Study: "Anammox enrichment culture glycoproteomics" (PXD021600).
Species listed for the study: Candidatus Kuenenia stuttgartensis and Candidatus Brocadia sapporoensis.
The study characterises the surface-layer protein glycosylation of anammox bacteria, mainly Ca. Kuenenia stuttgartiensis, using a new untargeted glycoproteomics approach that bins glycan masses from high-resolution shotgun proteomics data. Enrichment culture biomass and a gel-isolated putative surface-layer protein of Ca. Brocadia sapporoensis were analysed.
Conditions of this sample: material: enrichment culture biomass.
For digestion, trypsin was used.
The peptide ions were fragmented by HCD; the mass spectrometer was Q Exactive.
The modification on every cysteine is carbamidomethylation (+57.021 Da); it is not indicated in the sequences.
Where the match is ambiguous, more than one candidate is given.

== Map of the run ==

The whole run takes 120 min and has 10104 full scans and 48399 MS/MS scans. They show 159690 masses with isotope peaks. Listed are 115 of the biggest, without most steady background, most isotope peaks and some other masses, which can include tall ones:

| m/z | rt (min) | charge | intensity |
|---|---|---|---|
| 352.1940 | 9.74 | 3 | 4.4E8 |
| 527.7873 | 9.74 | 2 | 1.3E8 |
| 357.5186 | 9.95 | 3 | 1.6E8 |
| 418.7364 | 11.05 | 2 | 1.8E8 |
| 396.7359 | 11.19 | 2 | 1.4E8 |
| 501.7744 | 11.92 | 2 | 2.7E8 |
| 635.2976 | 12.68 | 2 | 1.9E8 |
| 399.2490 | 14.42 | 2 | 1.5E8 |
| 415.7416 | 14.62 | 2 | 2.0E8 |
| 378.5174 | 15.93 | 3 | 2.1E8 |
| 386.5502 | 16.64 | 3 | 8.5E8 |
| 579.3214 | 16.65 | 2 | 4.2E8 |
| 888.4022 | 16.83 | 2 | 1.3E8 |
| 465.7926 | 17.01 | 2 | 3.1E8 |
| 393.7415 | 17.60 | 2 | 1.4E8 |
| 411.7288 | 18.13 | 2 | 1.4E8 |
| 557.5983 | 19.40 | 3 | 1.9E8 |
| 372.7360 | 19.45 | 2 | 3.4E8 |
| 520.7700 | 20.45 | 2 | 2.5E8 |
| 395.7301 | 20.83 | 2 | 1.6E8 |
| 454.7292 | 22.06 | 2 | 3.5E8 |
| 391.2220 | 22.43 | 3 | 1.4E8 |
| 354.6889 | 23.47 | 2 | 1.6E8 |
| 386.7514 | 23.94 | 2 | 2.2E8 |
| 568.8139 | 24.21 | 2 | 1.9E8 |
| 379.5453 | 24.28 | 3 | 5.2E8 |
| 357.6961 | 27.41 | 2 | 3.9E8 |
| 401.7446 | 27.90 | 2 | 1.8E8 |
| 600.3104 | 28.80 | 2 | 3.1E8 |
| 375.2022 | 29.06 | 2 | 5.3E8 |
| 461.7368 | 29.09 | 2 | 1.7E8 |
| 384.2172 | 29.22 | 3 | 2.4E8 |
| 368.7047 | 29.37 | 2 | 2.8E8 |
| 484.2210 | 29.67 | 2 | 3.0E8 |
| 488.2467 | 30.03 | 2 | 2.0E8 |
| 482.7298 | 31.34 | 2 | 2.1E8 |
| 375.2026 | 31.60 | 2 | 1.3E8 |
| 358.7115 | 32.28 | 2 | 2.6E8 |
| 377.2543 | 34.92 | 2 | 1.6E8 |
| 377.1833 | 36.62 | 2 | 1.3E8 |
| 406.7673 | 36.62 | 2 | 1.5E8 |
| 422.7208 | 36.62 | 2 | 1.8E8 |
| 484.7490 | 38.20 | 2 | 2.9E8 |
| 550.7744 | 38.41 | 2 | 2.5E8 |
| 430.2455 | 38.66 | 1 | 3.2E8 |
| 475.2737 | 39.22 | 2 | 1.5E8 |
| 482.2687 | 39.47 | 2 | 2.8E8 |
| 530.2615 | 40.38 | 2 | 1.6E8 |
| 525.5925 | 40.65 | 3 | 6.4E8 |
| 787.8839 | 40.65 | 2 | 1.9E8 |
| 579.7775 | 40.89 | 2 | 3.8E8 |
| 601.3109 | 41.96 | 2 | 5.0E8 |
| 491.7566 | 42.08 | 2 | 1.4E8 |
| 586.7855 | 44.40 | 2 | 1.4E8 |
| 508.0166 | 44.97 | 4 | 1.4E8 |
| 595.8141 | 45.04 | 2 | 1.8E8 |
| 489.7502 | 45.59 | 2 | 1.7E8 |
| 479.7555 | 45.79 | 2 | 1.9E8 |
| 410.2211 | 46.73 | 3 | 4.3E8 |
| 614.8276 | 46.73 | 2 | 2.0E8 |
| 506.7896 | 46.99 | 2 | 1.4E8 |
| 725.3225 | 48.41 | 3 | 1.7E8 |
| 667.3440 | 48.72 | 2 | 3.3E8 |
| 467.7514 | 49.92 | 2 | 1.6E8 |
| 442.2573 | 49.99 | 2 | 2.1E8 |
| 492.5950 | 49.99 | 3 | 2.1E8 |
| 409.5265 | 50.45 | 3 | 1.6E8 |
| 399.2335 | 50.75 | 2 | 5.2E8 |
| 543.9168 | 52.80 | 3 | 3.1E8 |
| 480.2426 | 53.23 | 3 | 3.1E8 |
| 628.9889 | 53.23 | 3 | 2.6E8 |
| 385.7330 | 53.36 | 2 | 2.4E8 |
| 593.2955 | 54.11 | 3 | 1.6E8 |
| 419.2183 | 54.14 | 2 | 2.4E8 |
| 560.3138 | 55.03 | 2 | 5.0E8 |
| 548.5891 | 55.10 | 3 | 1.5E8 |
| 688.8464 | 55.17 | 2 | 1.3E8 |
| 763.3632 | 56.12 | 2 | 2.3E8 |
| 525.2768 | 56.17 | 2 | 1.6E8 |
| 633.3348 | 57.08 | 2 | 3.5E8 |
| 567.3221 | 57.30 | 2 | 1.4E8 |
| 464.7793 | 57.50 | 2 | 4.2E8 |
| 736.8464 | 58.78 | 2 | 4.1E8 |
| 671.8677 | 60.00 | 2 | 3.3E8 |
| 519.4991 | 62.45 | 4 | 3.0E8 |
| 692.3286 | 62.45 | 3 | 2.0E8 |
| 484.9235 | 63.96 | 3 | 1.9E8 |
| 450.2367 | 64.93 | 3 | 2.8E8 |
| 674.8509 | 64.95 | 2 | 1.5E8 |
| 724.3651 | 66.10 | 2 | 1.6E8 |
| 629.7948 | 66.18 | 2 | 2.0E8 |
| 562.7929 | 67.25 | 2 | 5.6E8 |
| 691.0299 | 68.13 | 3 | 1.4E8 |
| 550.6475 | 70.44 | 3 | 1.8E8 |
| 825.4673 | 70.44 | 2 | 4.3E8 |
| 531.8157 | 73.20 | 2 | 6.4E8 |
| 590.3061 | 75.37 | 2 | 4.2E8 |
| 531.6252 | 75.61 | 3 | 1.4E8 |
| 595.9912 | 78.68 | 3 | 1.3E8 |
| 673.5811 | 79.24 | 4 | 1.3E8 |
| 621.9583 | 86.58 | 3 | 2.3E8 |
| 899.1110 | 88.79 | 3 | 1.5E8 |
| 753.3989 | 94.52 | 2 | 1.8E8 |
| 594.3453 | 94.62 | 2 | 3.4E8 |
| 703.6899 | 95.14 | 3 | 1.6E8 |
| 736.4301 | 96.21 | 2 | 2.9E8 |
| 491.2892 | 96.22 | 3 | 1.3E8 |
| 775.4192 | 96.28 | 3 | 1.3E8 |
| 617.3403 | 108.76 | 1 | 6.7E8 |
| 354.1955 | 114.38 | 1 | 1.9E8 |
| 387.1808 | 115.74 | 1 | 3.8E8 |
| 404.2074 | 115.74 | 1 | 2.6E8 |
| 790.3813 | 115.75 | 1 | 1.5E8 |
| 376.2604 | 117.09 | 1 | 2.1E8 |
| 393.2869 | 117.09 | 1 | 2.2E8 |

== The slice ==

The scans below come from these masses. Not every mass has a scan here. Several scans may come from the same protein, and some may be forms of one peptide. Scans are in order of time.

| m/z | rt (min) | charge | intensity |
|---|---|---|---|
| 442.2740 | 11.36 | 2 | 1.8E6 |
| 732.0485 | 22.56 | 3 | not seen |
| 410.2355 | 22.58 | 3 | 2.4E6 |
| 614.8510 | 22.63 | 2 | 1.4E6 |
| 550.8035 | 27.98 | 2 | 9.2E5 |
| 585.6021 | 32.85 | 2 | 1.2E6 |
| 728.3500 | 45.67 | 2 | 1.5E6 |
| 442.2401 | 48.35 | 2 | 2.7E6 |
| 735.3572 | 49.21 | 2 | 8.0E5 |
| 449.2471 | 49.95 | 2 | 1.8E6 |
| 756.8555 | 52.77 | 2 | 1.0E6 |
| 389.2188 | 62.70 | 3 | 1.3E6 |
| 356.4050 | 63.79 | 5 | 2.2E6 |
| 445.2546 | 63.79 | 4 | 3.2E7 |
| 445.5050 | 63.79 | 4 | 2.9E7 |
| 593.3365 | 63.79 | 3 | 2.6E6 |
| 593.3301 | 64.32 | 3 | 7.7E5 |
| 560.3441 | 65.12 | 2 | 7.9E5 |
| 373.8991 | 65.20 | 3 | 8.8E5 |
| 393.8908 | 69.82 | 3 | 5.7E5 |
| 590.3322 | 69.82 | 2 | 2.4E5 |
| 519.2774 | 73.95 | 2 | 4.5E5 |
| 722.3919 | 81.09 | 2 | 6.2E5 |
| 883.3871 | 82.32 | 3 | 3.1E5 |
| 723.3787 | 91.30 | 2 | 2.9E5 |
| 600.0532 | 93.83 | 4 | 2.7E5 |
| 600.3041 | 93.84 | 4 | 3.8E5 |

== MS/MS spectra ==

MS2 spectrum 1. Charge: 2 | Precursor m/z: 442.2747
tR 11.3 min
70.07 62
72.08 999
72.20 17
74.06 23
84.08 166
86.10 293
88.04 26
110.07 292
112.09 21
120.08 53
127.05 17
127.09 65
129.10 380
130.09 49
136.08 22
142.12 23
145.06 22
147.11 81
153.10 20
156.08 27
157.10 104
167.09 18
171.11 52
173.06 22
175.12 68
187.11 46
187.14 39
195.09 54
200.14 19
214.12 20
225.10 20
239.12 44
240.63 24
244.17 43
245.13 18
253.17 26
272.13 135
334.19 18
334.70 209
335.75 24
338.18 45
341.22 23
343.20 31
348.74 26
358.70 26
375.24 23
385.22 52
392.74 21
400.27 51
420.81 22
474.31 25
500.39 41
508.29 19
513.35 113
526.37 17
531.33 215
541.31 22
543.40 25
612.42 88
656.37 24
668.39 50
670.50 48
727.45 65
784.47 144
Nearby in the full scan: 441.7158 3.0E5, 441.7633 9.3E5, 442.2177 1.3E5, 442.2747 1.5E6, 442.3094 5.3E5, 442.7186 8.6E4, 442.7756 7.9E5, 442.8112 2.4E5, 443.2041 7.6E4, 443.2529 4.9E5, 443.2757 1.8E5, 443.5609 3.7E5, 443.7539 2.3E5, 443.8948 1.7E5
Ion assignments: {"y(1) +K": 147.11, "y(2) +P": 244.17, "y(3) +R": 400.27, "y(4) +I": 513.35, "y(5) +V": 612.42, "y(6) +D": 727.45, "y(7) +G": 784.47, "y(7)^2+": 392.74, "b(2) +VG": 157.10, "b(3) +D": 272.13, "y(1)-NH3": 130.09, "a(2)": 129.10, "internal-GD-CO": 145.06, "internal-GD": 173.06, "immonium P": 70.07, "immonium V": 72.08, "immonium K-NH3": 84.08, "immonium L/I": 86.10, "immonium D": 88.04, "immonium R-NH3": 112.09}
Peptide: VGDVIRPK
Probability: 0.99
Source protein: Small ribosomal subunit protein uS4 (rpsD, A0A2C9CID0, Kuenenia stuttgartiensis)
Likely also present: ITHGVLSR/2 at m/z 441.76, with y(1) 175.12, y(3) 375.24, y(4) 474.31, b(5) 508.29, y(5) 531.33, y(6) 668.39

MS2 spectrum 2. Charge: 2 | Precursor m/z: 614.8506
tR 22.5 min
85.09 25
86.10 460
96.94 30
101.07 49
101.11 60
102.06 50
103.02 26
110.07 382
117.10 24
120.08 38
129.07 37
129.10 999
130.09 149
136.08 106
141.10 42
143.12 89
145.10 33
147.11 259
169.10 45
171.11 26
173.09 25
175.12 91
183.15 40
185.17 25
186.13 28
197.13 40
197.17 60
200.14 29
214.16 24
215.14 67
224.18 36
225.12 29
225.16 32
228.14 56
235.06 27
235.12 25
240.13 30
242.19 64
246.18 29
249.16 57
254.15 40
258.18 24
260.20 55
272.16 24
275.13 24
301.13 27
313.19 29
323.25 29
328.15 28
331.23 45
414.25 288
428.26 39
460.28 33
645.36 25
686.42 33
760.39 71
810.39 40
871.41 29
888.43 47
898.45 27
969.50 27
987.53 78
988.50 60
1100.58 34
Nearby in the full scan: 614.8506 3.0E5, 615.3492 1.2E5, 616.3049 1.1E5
Ion assignments: {"y(1) +K": 147.11, "y(2) +L": 260.20, "y(3) +A": 331.23, "y(4) +E": 460.28, "y(6) +NA": 645.36, "y(7) +D": 760.39, "y(8) +Q": 888.43, "y(9) +V": 987.53, "y(10) +L": 1100.58, "b(2) +KL": 242.19, "b(8)": 898.45, "b(9) +A": 969.50, "y(1)-H2O": 129.10, "y(1)-NH3": 130.09, "y(8)-NH3": 871.41, "b(2)-H2O": 224.18, "b(2)-NH3": 225.16, "b(3)-H2O": 323.25, "a(1)": 101.11, "immonium L/I": 86.10, "immonium Q": 101.07, "immonium E": 102.06}
Peptide: KLVQDNAEALK
Probability: 0.99
Source protein: Small ribosomal subunit protein uS4 (rpsD, A0A2C9CID0, Kuenenia stuttgartiensis)

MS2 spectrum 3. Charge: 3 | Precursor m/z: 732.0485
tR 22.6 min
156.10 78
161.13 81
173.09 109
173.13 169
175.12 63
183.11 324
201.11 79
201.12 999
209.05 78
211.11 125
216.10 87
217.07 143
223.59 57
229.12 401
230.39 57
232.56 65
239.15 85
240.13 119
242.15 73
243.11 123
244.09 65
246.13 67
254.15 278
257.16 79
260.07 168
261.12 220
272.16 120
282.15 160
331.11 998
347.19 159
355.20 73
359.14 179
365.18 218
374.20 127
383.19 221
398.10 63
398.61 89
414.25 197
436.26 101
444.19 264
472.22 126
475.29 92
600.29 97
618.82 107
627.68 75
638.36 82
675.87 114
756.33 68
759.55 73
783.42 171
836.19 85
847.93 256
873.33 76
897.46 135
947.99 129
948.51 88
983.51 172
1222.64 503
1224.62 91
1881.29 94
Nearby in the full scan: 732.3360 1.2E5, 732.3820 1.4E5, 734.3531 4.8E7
Ion assignments: no assignments
Peptide: unidentified

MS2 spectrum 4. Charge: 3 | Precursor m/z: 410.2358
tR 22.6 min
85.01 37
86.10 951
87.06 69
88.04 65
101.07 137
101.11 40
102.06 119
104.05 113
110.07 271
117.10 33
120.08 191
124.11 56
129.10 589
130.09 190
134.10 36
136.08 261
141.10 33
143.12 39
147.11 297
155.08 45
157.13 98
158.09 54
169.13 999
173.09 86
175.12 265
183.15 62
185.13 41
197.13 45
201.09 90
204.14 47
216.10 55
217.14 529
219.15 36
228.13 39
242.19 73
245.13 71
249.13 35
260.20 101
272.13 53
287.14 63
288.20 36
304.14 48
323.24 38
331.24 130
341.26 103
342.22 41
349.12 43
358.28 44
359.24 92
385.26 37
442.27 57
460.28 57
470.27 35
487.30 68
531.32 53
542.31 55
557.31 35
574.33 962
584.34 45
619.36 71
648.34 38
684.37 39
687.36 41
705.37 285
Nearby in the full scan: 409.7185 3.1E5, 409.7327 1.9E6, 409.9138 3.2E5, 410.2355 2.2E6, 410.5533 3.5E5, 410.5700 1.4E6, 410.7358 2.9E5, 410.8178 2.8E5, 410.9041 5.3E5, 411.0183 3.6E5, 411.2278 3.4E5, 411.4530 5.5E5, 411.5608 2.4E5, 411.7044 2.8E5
Same neutral mass as scan 2, at another charge and at about the same time. The peaks in common include that scan's b(2), y(1), y(2), y(3) and y(4).
Ion assignments: {"y(1) +K": 147.11, "y(2) +L": 260.20, "y(3) +A": 331.24, "y(4) +E": 460.28, "y(5) +A": 531.32, "b(2) +KL": 242.19, "b(3) +V": 341.26, "b(5) +QD": 584.34, "y(1)-H2O": 129.10, "y(1)-NH3": 130.09, "y(4)-H2O": 442.27, "b(3)-H2O": 323.24, "a(1)": 101.11, "internal-AEA": 272.13, "immonium L/I": 86.10, "immonium N": 87.06, "immonium D": 88.04, "immonium Q": 101.07, "immonium E": 102.06}
Peptide: KLVQDNAEALK
Probability: 0.99
Source protein: Small ribosomal subunit protein uS4 (rpsD, A0A2C9CID0, Kuenenia stuttgartiensis)

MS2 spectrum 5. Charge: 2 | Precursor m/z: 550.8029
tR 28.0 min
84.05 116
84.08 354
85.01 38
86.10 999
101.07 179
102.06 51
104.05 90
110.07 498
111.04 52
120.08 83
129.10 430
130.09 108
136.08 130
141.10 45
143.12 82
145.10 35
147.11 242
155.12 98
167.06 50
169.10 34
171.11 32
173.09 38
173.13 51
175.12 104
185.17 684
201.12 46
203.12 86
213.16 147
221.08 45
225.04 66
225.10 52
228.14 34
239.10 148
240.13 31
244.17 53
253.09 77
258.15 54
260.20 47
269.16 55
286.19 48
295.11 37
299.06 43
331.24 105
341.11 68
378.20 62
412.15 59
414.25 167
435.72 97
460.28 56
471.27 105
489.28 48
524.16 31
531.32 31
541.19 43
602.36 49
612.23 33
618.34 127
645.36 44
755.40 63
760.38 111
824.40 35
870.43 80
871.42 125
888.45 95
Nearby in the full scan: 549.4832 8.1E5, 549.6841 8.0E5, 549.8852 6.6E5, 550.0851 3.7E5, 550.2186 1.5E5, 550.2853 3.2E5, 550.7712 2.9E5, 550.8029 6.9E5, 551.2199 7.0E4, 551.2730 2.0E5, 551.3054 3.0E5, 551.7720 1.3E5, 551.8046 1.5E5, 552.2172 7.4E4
Relative to scan 4, this peptide measures about 128.09 Da lighter. Shared peaks include scan 4's y(1), y(2), y(3), y(4) and y(5). Shifted by that mass: that scan's b(3) to 213.16 (b(2) here).
Ion assignments: {"y(1) +K": 147.11, "y(2) +L": 260.20, "y(3) +A": 331.24, "y(4) +E": 460.28, "y(5) +A": 531.32, "y(6) +N": 645.36, "y(7) +D": 760.38, "y(8) +Q": 888.45, "b(2) +LV": 213.16, "y(1)-H2O": 129.10, "y(1)-NH3": 130.09, "y(8)-H2O": 870.43, "y(8)-NH3": 871.42, "y(8)-H2O^2+": 435.72, "a(2)": 185.17, "internal-VQ": 228.14, "immonium E-H2O": 84.05, "immonium K-NH3": 84.08, "immonium L/I": 86.10, "immonium Q": 101.07, "immonium E": 102.06}
Peptide: LVQDNAEALK
Probability: 0.99
Source protein: Small ribosomal subunit protein uS4 (rpsD, A0A2C9CID0, Kuenenia stuttgartiensis)

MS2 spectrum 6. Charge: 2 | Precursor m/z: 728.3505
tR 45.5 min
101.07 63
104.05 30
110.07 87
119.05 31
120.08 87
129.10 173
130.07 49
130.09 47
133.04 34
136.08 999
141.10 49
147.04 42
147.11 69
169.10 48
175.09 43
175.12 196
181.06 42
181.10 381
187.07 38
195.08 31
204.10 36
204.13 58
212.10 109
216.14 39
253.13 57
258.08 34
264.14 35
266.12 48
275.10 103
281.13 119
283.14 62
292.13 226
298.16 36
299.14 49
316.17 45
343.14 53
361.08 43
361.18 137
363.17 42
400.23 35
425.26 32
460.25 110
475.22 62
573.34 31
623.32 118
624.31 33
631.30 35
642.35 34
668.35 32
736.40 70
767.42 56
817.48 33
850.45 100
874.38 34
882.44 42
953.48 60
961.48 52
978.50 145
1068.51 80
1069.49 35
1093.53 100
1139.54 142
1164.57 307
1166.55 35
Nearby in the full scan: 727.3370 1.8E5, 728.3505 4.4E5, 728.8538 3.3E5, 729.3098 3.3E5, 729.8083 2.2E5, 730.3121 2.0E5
Ion assignments: {"y(1) +R": 175.12, "y(3) +GE": 361.18, "y(4) +V": 460.25, "y(5) +Y": 623.32, "y(6) +L": 736.40, "y(7) +N": 850.45, "y(8) +Q": 978.50, "y(9) +D": 1093.53, "y(10) +A": 1164.57, "b(2) +YQ": 292.13, "b(3) +A": 363.17, "y(8)-NH3": 961.48, "b(2)-NH3": 275.10, "a(2)": 264.14, "internal-AD": 187.07, "immonium Q": 101.07, "immonium Y": 136.08}
Peptide: YQADQNLYVGER
Probability: 0.99
Source protein: Putative NAD(P) oxidoreductase, FAD-containing subunit (KsCSTR_46790, Q1PW50, Kuenenia stuttgartiensis)

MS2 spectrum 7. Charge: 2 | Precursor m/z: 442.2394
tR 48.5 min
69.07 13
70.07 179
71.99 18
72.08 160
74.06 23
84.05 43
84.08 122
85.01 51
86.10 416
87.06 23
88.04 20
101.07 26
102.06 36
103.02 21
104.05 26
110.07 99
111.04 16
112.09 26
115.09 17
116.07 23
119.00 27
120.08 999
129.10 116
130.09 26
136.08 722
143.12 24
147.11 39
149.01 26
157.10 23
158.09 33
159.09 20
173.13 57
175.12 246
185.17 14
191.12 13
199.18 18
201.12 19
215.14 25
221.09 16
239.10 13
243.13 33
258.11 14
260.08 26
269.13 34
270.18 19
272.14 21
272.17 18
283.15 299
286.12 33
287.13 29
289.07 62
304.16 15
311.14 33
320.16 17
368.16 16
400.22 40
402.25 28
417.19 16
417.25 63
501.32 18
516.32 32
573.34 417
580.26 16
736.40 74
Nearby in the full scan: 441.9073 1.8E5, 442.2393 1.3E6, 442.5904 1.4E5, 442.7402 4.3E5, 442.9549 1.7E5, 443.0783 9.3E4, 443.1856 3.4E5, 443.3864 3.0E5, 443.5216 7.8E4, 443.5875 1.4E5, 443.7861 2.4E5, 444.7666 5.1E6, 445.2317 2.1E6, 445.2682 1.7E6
Ion assignments: {"y(1) +R": 175.12, "y(2) +E": 304.16, "y(3) +L": 417.25, "y(4) +V": 516.32, "y(5) +G": 573.34, "y(6) +Y": 736.40, "b(2) +FY": 311.14, "b(3) +G": 368.16, "y(1)-NH3": 158.09, "y(2)-NH3": 287.13, "y(3)-NH3": 400.22, "a(2)": 283.15, "internal-GV-CO": 129.10, "internal-GV": 157.10, "internal-LE-CO": 215.14, "internal-YG": 221.09, "internal-LE": 243.13, "internal-GVL": 270.18, "internal-YGV": 320.16, "immonium V": 72.08, "immonium E-H2O": 84.05, "immonium L/I": 86.10, "immonium E": 102.06, "immonium R-NH3": 112.09, "immonium F": 120.08, "immonium Y": 136.08}
Peptide: FYGVLER
Probability: 0.99
Source protein: Small ribosomal subunit protein uS4 (rpsD, A0A2C9CID0, Kuenenia stuttgartiensis)

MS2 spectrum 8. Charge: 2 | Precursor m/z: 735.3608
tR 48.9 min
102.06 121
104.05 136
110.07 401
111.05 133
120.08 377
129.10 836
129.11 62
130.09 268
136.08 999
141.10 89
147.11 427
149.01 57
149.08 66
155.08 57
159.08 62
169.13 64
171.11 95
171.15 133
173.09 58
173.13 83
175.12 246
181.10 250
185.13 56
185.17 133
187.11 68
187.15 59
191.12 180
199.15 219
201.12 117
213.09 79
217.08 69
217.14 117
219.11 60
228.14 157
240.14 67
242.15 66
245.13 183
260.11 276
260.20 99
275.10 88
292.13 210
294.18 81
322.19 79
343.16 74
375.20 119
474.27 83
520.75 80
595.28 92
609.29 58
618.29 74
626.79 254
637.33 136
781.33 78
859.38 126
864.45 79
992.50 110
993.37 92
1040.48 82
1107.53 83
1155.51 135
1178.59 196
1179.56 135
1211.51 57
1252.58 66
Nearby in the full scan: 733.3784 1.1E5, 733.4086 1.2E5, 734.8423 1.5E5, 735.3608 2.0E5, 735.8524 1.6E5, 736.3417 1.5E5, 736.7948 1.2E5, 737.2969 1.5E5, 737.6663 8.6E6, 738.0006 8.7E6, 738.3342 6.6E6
Against scan 6, this peptide measures about 14.02 Da heavier. Shared peaks include scan 6's b(2) and y(1). Shifted by that mass: scan 6's y(3) to 375.20, y(4) to 474.27, y(5) to 637.33, y(7) to 864.45, y(9) to 1107.53.
Ion assignments: {"y(1) +R": 175.12, "y(3) +GE(me)": 375.20, "y(4) +V": 474.27, "y(5) +Y": 637.33, "y(7) +NL": 864.45, "y(8) +Q": 992.50, "y(9) +D": 1107.53, "y(10) +A": 1178.59, "b(2) +YQ": 292.13, "b(2)-NH3": 275.10, "immonium R": 129.11, "immonium Y": 136.08}
Peptide: YQADQNLYVGE(me)R
Probability: 0.85
Other possibilities: another sequence or form (0.15)
Source protein: Putative NAD(P) oxidoreductase, FAD-containing subunit (KsCSTR_46790, Q1PW50, Kuenenia stuttgartiensis)

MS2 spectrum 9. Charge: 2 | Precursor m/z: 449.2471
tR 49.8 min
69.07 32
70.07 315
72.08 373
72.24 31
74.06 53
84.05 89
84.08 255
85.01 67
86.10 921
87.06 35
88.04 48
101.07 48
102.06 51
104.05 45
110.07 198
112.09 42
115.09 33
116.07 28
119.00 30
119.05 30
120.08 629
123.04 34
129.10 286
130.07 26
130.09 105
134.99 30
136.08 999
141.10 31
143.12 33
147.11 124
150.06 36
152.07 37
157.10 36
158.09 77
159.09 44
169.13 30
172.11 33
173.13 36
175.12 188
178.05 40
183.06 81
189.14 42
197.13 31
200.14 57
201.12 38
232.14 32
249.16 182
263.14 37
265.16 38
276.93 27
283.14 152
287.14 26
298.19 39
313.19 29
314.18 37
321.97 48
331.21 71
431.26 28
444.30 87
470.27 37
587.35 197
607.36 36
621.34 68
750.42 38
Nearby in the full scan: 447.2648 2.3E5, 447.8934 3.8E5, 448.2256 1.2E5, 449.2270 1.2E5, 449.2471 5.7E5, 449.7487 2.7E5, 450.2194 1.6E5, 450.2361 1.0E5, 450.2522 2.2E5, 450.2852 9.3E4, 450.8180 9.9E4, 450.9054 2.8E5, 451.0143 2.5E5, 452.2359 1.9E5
Ion assignments: {"y(1) +R": 175.12, "y(3) +LE(me)": 431.26, "y(5) +GV": 587.35, "y(6) +Y": 750.42, "y(1)-NH3": 158.09, "a(2)": 283.14, "internal-GV-CO": 129.10, "internal-GV": 157.10, "immonium V": 72.08, "immonium L/I": 86.10, "immonium R-NH3": 112.09, "immonium F": 120.08, "immonium Y": 136.08}
Peptide: FYGVLE(me)R
Probability: 0.40
Other possibilities: another sequence or form (0.60)
Source protein: Small ribosomal subunit protein uS4 (rpsD, A0A2C9CID0, Kuenenia stuttgartiensis), if the peptide is right

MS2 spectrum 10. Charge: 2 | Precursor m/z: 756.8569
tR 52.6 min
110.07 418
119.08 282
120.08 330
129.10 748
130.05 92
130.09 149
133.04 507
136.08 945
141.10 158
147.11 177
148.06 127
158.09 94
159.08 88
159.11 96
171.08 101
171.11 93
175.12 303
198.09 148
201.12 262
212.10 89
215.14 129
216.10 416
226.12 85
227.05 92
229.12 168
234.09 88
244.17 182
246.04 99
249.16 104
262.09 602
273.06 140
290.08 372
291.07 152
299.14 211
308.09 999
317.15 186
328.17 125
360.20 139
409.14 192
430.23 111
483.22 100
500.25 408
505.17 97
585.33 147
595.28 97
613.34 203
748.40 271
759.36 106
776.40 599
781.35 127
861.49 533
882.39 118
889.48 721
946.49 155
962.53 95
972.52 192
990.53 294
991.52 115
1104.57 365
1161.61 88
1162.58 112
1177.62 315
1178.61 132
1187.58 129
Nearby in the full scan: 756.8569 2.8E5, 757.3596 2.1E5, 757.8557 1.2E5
Ion assignments: {"y(1) +E": 148.06, "y(2) +C": 308.09, "y(3) +T": 409.14, "b(2) +ID": 229.12, "b(4) +RD": 500.25, "b(5) +I": 613.34, "b(6) +Y": 776.40, "b(7) +L": 889.48, "b(8) +T": 990.53, "b(9) +N": 1104.57, "y(1)-H2O": 130.05, "y(2)-H2O": 290.08, "y(4)-H2O": 505.17, "b(4)-NH3": 483.22, "b(8)-H2O": 972.52, "a(2)": 201.12, "a(6)": 748.40, "a(7)": 861.49, "a(8)": 962.53, "internal-TN-H2O": 198.09, "internal-LT": 215.14, "internal-TN": 216.10, "internal-TC-CO": 234.09, "internal-TC": 262.09, "internal-TNT-H2O": 299.14, "internal-TNT": 317.15, "internal-LTNT": 430.23, "immonium C(cam)": 133.04, "immonium Y": 136.08}
Peptide: IDRDIYLTNTCE
Probability: 0.99
Source protein: Putative NAD(P) oxidoreductase, FAD-containing subunit (KsCSTR_46790, Q1PW50, Kuenenia stuttgartiensis)

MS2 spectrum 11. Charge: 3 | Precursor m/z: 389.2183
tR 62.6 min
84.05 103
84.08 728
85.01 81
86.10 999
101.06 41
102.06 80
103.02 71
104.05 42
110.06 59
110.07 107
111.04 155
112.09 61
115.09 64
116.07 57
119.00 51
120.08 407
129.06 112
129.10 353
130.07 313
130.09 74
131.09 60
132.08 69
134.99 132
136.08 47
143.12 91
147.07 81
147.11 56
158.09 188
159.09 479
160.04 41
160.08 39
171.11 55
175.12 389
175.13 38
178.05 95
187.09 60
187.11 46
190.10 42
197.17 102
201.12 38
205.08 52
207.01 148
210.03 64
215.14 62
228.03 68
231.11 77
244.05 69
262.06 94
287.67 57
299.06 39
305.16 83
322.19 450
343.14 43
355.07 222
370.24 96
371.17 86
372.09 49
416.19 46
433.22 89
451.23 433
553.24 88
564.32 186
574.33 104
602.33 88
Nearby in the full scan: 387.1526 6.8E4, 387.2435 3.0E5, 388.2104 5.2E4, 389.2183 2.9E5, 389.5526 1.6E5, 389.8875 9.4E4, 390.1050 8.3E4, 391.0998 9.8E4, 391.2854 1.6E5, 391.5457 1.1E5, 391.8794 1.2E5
Ion assignments: {"y(1) +R": 175.12, "y(2) +F": 322.19, "y(3) +E": 451.23, "y(4) +L": 564.32, "b(5)": 602.33, "y(1)-NH3": 158.09, "y(2)-NH3": 305.16, "y(3)-H2O": 433.22, "a(5)": 574.33, "internal-IS": 201.12, "immonium E-H2O": 84.05, "immonium K-NH3": 84.08, "immonium L/I": 86.10, "immonium E": 102.06, "immonium R-NH3": 112.09, "immonium F": 120.08, "immonium W": 159.09}
Peptide: KISSWLEFR
Probability: 0.99
Source protein: Small ribosomal subunit protein uS4 (rpsD, A0A2C9CID0, Kuenenia stuttgartiensis)

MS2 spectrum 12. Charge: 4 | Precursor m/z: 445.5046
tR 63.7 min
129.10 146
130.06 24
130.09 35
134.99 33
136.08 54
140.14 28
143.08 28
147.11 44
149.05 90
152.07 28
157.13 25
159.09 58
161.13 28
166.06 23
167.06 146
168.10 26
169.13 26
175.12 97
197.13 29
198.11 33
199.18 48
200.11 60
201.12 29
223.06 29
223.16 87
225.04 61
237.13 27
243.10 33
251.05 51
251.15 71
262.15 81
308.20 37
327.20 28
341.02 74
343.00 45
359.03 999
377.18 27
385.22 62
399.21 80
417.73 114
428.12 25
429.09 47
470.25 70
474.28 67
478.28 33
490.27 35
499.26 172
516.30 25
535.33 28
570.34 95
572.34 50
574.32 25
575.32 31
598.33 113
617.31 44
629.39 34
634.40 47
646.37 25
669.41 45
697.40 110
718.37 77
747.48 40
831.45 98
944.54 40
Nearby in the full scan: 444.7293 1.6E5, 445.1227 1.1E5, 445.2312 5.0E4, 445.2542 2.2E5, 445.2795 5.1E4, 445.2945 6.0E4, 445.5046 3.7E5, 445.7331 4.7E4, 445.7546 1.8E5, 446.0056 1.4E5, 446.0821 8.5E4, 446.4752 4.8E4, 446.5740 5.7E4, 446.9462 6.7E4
Ion assignments: {"y(1) +R": 175.12, "y(2) +S": 262.15, "y(3) +H": 399.21, "y(3)^2+": 200.11, "y(4) +A": 470.25, "y(5) +F": 617.31, "y(6) +T": 718.37, "y(7) +L": 831.45, "y(8) +L": 944.54, "b(3) +RLD": 385.22, "b(4) +N": 499.26, "b(5) +V": 598.33, "b(6) +V": 697.40, "b(7)^2+ +H": 417.73, "b(8)^2+ +L": 474.28, "b(10)-H2O^2+": 572.34, "b(11)-NH3^2+": 646.37, "a(5)": 570.34, "a(6)": 669.41}
Peptide: RLDNVVHLLTFAHSR picked at isotope +1
Probability: 0.99
Source protein: Small ribosomal subunit protein uS4 (rpsD, A0A2C9CID0, Kuenenia stuttgartiensis)

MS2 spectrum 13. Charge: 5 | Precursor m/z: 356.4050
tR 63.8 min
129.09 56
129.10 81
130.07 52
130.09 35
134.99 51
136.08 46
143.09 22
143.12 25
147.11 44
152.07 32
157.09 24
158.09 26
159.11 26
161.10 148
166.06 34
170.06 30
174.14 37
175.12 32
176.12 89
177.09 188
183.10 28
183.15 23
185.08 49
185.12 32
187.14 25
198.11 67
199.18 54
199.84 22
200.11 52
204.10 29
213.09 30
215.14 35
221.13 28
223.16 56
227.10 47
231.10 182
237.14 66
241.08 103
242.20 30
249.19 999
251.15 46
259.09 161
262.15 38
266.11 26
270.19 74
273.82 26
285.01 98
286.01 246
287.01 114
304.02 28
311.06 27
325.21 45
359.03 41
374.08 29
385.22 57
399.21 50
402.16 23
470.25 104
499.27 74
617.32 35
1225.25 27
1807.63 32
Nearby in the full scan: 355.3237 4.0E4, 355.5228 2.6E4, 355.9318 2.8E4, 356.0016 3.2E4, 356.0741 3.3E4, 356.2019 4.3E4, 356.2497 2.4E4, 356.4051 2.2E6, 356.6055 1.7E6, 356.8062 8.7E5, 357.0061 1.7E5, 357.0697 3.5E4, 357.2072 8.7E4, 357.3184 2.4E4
Ion assignments: {"y(1) +R": 175.12, "y(2) +S": 262.15, "y(3) +H": 399.21, "y(3)^2+": 200.11, "y(4) +A": 470.25, "y(5) +F": 617.32, "b(2) +RL": 270.19, "b(3) +D": 385.22, "b(4) +N": 499.27, "y(1)-NH3": 158.09, "a(2)": 242.20}
Peptide: RLDNVVHLLTFAHSR
Probability: 0.90
Source protein: Small ribosomal subunit protein uS4 (rpsD, A0A2C9CID0, Kuenenia stuttgartiensis)

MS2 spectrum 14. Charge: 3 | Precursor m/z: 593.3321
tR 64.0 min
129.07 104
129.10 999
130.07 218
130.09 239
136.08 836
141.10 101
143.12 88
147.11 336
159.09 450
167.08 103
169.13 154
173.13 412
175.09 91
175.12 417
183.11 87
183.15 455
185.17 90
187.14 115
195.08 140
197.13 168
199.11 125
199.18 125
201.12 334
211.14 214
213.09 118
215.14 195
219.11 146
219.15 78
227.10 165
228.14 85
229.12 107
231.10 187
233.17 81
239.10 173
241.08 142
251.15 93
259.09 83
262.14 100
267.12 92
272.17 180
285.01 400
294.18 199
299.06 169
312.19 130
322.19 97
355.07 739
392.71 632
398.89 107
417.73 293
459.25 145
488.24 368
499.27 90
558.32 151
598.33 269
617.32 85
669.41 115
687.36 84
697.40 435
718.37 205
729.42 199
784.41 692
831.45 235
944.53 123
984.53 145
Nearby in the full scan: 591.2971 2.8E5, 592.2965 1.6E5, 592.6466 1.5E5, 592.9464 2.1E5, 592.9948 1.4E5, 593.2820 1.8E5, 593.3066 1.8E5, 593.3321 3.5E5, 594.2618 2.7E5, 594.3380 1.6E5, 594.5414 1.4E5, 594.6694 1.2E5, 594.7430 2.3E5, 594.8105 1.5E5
Same neutral mass as scan 13, at another charge and at about the same time. The peaks in common include scan 13's b(4), y(1) and y(5).
Ion assignments: {"y(1) +R": 175.12, "y(5)": 617.32, "y(6) +T": 718.37, "y(7) +L": 831.45, "y(8) +L": 944.53, "b(4)": 499.27, "b(5) +V": 598.33, "b(6) +V": 697.40, "b(7)^2+ +H": 417.73, "a(6)": 669.41}
Peptide: RLDNVVHLLTFAHSR
Probability: 0.90
Source protein: Small ribosomal subunit protein uS4 (rpsD, A0A2C9CID0, Kuenenia stuttgartiensis)

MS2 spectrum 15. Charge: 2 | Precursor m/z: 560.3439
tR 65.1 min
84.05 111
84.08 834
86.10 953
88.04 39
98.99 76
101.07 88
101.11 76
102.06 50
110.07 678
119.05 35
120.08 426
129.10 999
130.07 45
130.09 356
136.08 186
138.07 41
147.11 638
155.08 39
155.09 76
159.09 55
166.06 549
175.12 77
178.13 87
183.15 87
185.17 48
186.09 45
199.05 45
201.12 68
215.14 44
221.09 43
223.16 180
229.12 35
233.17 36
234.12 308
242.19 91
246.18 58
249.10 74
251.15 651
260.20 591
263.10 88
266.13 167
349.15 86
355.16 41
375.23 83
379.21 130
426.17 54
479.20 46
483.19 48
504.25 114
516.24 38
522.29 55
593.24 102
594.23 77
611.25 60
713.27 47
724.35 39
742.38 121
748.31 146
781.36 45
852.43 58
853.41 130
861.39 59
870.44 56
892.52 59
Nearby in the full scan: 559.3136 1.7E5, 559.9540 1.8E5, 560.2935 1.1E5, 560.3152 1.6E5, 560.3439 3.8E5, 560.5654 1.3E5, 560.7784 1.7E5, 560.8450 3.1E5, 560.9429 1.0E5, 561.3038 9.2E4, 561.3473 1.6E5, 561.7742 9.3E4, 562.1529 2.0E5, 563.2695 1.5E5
Ion assignments: {"y(1) +K": 147.11, "y(2) +V": 246.18, "y(8)": 892.52, "y(1)-H2O": 129.10, "y(1)-NH3": 130.09, "a(1)": 101.11, "immonium K-NH3": 84.08, "immonium L/I": 86.10, "immonium D": 88.04, "immonium F": 120.08}
Peptide: KVDIASFLVK
Probability: 0.90
Source protein: Small ribosomal subunit protein uS4 (rpsD, A0A2C9CID0, Kuenenia stuttgartiensis)

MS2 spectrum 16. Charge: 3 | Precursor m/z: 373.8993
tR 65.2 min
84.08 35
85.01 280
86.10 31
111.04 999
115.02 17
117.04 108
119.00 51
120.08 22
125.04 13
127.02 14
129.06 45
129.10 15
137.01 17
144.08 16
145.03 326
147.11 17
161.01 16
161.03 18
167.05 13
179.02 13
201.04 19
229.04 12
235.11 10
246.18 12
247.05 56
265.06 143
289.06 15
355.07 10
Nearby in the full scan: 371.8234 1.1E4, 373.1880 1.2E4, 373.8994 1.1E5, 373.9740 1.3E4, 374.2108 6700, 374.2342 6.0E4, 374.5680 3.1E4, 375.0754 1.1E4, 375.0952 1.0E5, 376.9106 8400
Ion assignments: {"y(1) +K": 147.11, "y(2) +V": 246.18, "y(1)-H2O": 129.10, "immonium K-NH3": 84.08, "immonium L/I": 86.10, "immonium F": 120.08}
Peptide: KVDIASFLVK
Probability: 0.60
Other possibilities: another sequence or form (0.40)
Source protein: Small ribosomal subunit protein uS4 (rpsD, A0A2C9CID0, Kuenenia stuttgartiensis), if the peptide is right

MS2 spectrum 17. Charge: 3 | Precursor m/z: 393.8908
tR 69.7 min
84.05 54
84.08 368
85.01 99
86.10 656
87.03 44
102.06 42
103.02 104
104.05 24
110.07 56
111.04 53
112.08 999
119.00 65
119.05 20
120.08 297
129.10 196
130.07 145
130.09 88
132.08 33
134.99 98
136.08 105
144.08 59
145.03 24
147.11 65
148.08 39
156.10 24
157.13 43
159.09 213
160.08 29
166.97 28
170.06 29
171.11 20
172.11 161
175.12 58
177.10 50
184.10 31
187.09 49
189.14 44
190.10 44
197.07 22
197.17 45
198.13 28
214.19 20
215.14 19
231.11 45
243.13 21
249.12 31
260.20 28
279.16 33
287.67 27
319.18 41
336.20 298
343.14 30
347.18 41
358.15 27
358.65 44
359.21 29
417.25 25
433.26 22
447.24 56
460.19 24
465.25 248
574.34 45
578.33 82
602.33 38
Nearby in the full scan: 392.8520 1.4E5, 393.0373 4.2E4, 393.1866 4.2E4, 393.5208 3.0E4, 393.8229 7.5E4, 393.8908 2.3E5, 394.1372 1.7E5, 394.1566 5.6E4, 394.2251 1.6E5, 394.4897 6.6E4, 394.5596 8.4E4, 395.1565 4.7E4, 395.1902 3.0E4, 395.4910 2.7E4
Against scan 11, the neutral mass is about 14.02 Da heavier. Recurring here: scan 11's b(5). Moved by the same mass: that scan's y(1) to 189.14, y(2) to 336.20, y(3) to 465.25, y(4) to 578.33.
Ion assignments: {"y(1) +R(me)": 189.14, "y(2) +F": 336.20, "y(3) +E": 465.25, "y(4) +L": 578.33, "b(5)": 602.33, "y(1)-NH3": 172.11, "y(2)-NH3": 319.18, "y(3)-H2O": 447.24, "a(2)": 214.19, "a(5)": 574.34, "immonium E-H2O": 84.05, "immonium K-NH3": 84.08, "immonium L/I": 86.10, "immonium E": 102.06, "immonium F": 120.08, "immonium W": 159.09}
Peptide: KISSWLEFR(me)
Probability: 0.90
Source protein: Small ribosomal subunit protein uS4 (rpsD, A0A2C9CID0, Kuenenia stuttgartiensis)

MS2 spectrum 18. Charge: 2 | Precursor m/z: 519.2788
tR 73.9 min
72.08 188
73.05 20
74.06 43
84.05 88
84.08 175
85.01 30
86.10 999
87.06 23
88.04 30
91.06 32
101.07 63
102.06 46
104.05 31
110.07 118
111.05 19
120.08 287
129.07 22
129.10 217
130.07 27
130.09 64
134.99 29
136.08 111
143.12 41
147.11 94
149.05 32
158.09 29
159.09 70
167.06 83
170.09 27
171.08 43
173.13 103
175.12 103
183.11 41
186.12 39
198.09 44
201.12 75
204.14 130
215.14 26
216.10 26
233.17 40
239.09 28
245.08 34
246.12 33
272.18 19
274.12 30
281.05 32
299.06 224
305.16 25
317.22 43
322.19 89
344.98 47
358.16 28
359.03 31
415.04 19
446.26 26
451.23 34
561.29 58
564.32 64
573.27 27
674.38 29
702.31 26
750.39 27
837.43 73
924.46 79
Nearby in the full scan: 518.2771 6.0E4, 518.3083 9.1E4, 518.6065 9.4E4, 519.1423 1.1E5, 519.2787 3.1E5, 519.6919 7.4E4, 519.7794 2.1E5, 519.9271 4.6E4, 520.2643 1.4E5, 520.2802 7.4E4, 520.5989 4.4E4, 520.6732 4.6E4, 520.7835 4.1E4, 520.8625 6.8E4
Against scan 11, this peptide measures about 128.09 Da lighter. Recurring here: scan 11's y(1), y(2), y(3) and y(4).
Ion assignments: {"y(1) +R": 175.12, "y(2) +F": 322.19, "y(3) +E": 451.23, "y(4) +L": 564.32, "y(5) +W": 750.39, "y(6) +S": 837.43, "y(7) +S": 924.46, "b(2) +IS": 201.12, "y(1)-NH3": 158.09, "y(2)-NH3": 305.16, "b(2)-H2O": 183.11, "a(2)": 173.13, "internal-SW-CO": 246.12, "internal-SW": 274.12, "immonium E-H2O": 84.05, "immonium L/I": 86.10, "immonium E": 102.06, "immonium F": 120.08, "immonium W": 159.09}
Peptide: ISSWLEFR
Probability: 0.99
Source protein: Small ribosomal subunit protein uS4 (rpsD, A0A2C9CID0, Kuenenia stuttgartiensis)

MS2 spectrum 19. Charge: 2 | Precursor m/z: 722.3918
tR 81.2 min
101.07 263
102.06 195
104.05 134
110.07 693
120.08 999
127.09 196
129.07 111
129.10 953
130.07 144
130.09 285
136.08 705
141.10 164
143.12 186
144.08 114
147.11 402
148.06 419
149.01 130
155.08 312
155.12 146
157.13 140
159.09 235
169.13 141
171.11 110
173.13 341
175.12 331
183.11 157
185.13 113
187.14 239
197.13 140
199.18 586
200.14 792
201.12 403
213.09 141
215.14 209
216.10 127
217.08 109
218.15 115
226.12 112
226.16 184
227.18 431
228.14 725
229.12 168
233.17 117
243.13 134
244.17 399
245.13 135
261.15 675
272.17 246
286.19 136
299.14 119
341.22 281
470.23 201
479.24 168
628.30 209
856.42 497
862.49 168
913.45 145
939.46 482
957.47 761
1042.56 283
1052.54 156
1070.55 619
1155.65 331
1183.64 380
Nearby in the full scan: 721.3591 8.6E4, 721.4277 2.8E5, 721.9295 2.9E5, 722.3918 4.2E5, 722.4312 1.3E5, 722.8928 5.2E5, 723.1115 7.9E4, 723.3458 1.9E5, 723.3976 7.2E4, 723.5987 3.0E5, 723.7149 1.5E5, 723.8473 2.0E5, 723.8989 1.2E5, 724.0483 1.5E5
Ion assignments: {"y(1) +E": 148.06, "y(2) +L": 261.15, "b(3) +GVA": 228.14, "b(6) +RED": 628.30, "b(8) +ID": 856.42, "b(9) +T": 957.47, "b(9)^2+": 479.24, "b(10) +I": 1070.55, "b(11) +L": 1183.64, "y(2)-H2O": 243.13, "b(9)-H2O": 939.46, "b(9)-H2O^2+": 470.23, "b(10)-H2O": 1052.54, "a(2)": 129.10, "a(3)": 200.14, "a(10)": 1042.56, "a(11)": 1155.65, "immonium E": 102.06}
Peptide: GVAREDIDTILLE
Probability: 0.99
Source protein: LytR/CpsA/Psr regulator C-terminal domain-containing protein (KsCSTR_42580, Q1PXC6, Kuenenia stuttgartiensis)

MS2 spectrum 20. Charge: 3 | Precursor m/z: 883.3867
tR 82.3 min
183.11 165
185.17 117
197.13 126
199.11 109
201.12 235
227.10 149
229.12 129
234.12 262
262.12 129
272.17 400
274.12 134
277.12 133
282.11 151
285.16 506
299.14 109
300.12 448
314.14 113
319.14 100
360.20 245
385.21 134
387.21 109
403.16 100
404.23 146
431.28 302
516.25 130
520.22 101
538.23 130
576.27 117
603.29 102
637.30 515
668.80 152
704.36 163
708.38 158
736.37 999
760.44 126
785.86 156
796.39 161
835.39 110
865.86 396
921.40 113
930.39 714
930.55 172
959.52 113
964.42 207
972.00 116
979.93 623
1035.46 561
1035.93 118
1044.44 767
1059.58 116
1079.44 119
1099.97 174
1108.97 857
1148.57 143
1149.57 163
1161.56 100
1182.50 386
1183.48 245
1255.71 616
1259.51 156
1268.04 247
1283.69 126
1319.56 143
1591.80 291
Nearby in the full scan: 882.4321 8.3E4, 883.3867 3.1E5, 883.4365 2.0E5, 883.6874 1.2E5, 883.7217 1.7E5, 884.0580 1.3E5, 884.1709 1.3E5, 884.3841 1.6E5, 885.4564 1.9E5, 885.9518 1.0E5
Ion assignments: {"y(3) +ANR": 360.20, "y(5) +NE": 603.29, "y(7) +MT": 835.39, "y(8) +E": 964.42, "y(9) +D": 1079.44, "y(11)^2+ +TR": 668.80, "y(13)^2+ +SF": 785.86, "y(14)^2+ +C": 865.86, "y(15)^2+ +E": 930.39, "y(16)^2+ +V": 979.93, "y(17)^2+ +E": 1044.44, "y(18)^2+ +E": 1108.97, "y(19)^2+ +F": 1182.50, "y(21)^2+ +GN": 1268.04, "b(3) +LGN": 285.16, "y(11)-NH3": 1319.56, "y(17)-H2O^2+": 1035.46, "y(17)-NH3^2+": 1035.93, "y(18)-H2O^2+": 1099.97, "y(21)-NH3^2+": 1259.51, "internal-EV-CO": 201.12, "internal-EV": 229.12, "internal-NF-CO": 234.12, "internal-NF": 262.12, "internal-FE": 277.12, "internal-GNF": 319.14}
Peptide: LGNFEEVECSFTRDEMTNEANR
Probability: 0.99
Source protein: Putative NAD(P) oxidoreductase, FAD-containing subunit (KsCSTR_46790, Q1PW50, Kuenenia stuttgartiensis)

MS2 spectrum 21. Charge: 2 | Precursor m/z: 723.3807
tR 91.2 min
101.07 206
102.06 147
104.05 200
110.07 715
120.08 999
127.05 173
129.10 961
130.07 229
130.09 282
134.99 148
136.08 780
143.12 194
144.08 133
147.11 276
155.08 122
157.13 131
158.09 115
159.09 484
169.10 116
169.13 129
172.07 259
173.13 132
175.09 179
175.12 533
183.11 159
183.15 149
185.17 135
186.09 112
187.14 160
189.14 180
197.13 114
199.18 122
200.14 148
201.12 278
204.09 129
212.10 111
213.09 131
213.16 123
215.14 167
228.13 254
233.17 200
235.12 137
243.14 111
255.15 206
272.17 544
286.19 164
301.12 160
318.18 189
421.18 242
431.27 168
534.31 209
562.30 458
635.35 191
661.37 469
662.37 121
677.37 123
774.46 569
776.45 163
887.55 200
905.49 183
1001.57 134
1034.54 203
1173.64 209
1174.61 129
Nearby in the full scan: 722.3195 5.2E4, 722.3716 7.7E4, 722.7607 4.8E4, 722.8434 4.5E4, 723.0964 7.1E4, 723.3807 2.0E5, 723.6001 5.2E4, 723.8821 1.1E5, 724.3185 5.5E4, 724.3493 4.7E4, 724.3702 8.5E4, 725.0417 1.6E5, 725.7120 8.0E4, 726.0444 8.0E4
Ion assignments: {"y(1) +R": 175.12, "y(2) +E(me)": 318.18, "y(3) +L": 431.27, "y(4) +M": 562.30, "y(5) +V": 661.37, "y(6) +L": 774.46, "y(7) +L": 887.55, "y(8) +N": 1001.57, "y(10) +GD": 1173.64, "b(2) +GN": 172.07, "y(1)-NH3": 158.09, "immonium M": 104.05}
Peptide: GNTGDNLLVMLE(me)R
Probability: 0.90
Source protein: Small ribosomal subunit protein uS4 (rpsD, A0A2C9CID0, Kuenenia stuttgartiensis)

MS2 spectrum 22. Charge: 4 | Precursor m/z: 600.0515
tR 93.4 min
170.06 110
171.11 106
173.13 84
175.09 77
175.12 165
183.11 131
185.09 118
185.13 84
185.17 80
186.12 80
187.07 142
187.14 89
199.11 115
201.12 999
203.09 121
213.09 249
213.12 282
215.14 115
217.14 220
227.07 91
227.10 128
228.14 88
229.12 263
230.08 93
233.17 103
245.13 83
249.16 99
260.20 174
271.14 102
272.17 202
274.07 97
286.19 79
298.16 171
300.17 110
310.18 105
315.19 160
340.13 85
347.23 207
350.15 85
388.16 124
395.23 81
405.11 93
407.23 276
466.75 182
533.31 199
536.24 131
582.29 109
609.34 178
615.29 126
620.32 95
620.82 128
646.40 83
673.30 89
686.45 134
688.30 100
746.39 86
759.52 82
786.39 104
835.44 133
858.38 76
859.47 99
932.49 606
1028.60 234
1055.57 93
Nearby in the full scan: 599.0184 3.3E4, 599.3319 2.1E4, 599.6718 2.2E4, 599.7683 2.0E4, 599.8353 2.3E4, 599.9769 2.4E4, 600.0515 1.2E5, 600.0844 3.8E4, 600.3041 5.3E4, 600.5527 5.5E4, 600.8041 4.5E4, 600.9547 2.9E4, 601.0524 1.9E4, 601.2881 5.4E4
Ion assignments: {"y(2) +IK": 260.20, "y(5) +PDH": 609.34, "y(7) +PE": 835.44, "y(8) +P": 932.49, "y(8)^2+": 466.75, "b(3) +VGN": 271.14, "b(7)-NH3": 688.30}
Peptide: VGNVGDYMAMLWKPPEPDHIK
Probability: 0.90
Source protein: LytR/CpsA/Psr regulator C-terminal domain-containing protein (KsCSTR_42580, Q1PXC6, Kuenenia stuttgartiensis)

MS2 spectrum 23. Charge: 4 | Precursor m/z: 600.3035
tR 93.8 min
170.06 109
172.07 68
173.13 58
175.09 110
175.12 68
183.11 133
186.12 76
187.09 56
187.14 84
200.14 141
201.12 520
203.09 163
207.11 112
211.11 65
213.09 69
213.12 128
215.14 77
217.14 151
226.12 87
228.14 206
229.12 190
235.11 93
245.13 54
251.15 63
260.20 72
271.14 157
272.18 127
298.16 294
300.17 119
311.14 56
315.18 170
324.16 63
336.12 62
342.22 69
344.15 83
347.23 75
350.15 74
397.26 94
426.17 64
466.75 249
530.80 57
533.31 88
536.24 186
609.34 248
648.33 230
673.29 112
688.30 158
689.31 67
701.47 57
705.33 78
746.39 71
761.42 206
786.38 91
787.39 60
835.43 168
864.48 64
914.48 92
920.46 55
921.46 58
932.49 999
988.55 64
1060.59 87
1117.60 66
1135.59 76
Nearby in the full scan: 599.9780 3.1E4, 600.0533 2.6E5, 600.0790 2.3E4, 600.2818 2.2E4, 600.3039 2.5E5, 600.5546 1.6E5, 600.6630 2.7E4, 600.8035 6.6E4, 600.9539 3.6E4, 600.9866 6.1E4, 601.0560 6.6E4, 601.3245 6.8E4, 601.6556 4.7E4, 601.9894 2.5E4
Ion assignments: {"y(2) +IK": 260.20, "y(3) +H": 397.26, "y(5) +PD": 609.34, "y(7) +PE": 835.43, "y(8) +P": 932.49, "y(8)^2+": 466.75, "y(9) +K": 1060.59, "y(9)^2+": 530.80, "b(3) +VGN": 271.14, "b(7)": 705.33, "y(8)-H2O": 914.48, "b(7)-NH3": 688.30, "internal-PPE": 324.16, "internal-GDY": 336.12, "internal-PDH": 350.15, "internal-PPEPD": 536.24, "internal-PPEPDH": 673.29}
Peptide: VGNVGDYMAMLWKPPEPDHIK picked at isotope +1
Probability: 0.90
Source protein: LytR/CpsA/Psr regulator C-terminal domain-containing protein (KsCSTR_42580, Q1PXC6, Kuenenia stuttgartiensis)

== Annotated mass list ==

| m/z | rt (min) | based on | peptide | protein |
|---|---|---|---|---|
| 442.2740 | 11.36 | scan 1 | VGDVIRPK | rpsD |
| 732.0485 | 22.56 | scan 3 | unlabelled | - |
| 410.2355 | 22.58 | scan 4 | KLVQDNAEALK | rpsD |
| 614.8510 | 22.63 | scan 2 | KLVQDNAEALK | rpsD |
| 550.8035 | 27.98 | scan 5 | LVQDNAEALK | rpsD |
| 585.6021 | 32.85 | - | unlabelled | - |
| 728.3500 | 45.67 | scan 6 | YQADQNLYVGER | Putative NAD(P) oxidoreductase, FAD-containing subunit (Q1PW50) |
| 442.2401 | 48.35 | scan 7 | FYGVLER | rpsD |
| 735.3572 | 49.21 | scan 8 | YQADQNLYVGE(me)R | Putative NAD(P) oxidoreductase, FAD-containing subunit (Q1PW50) |
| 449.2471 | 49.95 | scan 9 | FYGVLE(me)R (only a guess) | rpsD, if the peptide is right |
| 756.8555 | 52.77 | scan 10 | IDRDIYLTNTCE | Putative NAD(P) oxidoreductase, FAD-containing subunit (Q1PW50) |
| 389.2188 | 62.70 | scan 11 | KISSWLEFR | rpsD |
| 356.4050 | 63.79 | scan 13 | RLDNVVHLLTFAHSR | rpsD |
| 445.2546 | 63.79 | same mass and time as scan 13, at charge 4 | RLDNVVHLLTFAHSR | rpsD |
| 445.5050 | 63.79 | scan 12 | RLDNVVHLLTFAHSR picked at isotope +1 | rpsD |
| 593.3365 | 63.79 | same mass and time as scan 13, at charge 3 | RLDNVVHLLTFAHSR | rpsD |
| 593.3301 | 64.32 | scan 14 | RLDNVVHLLTFAHSR | rpsD |
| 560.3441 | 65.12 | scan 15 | KVDIASFLVK | rpsD |
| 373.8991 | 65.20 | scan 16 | KVDIASFLVK (uncertain) | rpsD, if the peptide is right |
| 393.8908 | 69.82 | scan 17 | KISSWLEFR(me) | rpsD |
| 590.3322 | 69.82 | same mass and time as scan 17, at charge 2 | KISSWLEFR(me) | rpsD |
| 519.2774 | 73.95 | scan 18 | ISSWLEFR | rpsD |
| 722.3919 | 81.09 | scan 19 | GVAREDIDTILLE | LytR/CpsA/Psr regulator C-terminal domain-containing protein (Q1PXC6) |
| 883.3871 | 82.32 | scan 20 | LGNFEEVECSFTRDEMTNEANR | Putative NAD(P) oxidoreductase, FAD-containing subunit (Q1PW50) |
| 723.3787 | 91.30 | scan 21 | GNTGDNLLVMLE(me)R | rpsD |
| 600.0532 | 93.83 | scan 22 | VGNVGDYMAMLWKPPEPDHIK | LytR/CpsA/Psr regulator C-terminal domain-containing protein (Q1PXC6) |
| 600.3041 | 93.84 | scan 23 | VGNVGDYMAMLWKPPEPDHIK picked at isotope +1 | LytR/CpsA/Psr regulator C-terminal domain-containing protein (Q1PXC6) |

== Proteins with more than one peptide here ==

- Scans 1, 2, 4, 5, 7, 11, 12, 13, 14, 15, 17, 18 and 21: 9 peptides of Small ribosomal subunit protein uS4 (rpsD, A0A2C9CID0, Kuenenia stuttgartiensis). These scans cover residues 89-95, 109-136, 154-171, 178-188 and 191-199 of its 231 residues. Scans 9 and 16 may belong here too.
- Scans 6, 8, 10 and 20: 3 peptides of Putative NAD(P) oxidoreductase, FAD-containing subunit (KsCSTR_46790, Q1PW50, Kuenenia stuttgartiensis). These scans cover residues 550-571, 592-603 and 682-693 of its 693 residues.
- Scans 19, 22 and 23: 2 peptides of LytR/CpsA/Psr regulator C-terminal domain-containing protein (KsCSTR_42580, Q1PXC6, Kuenenia stuttgartiensis). These scans cover residues 90-110 and 131-143 of its 143 residues.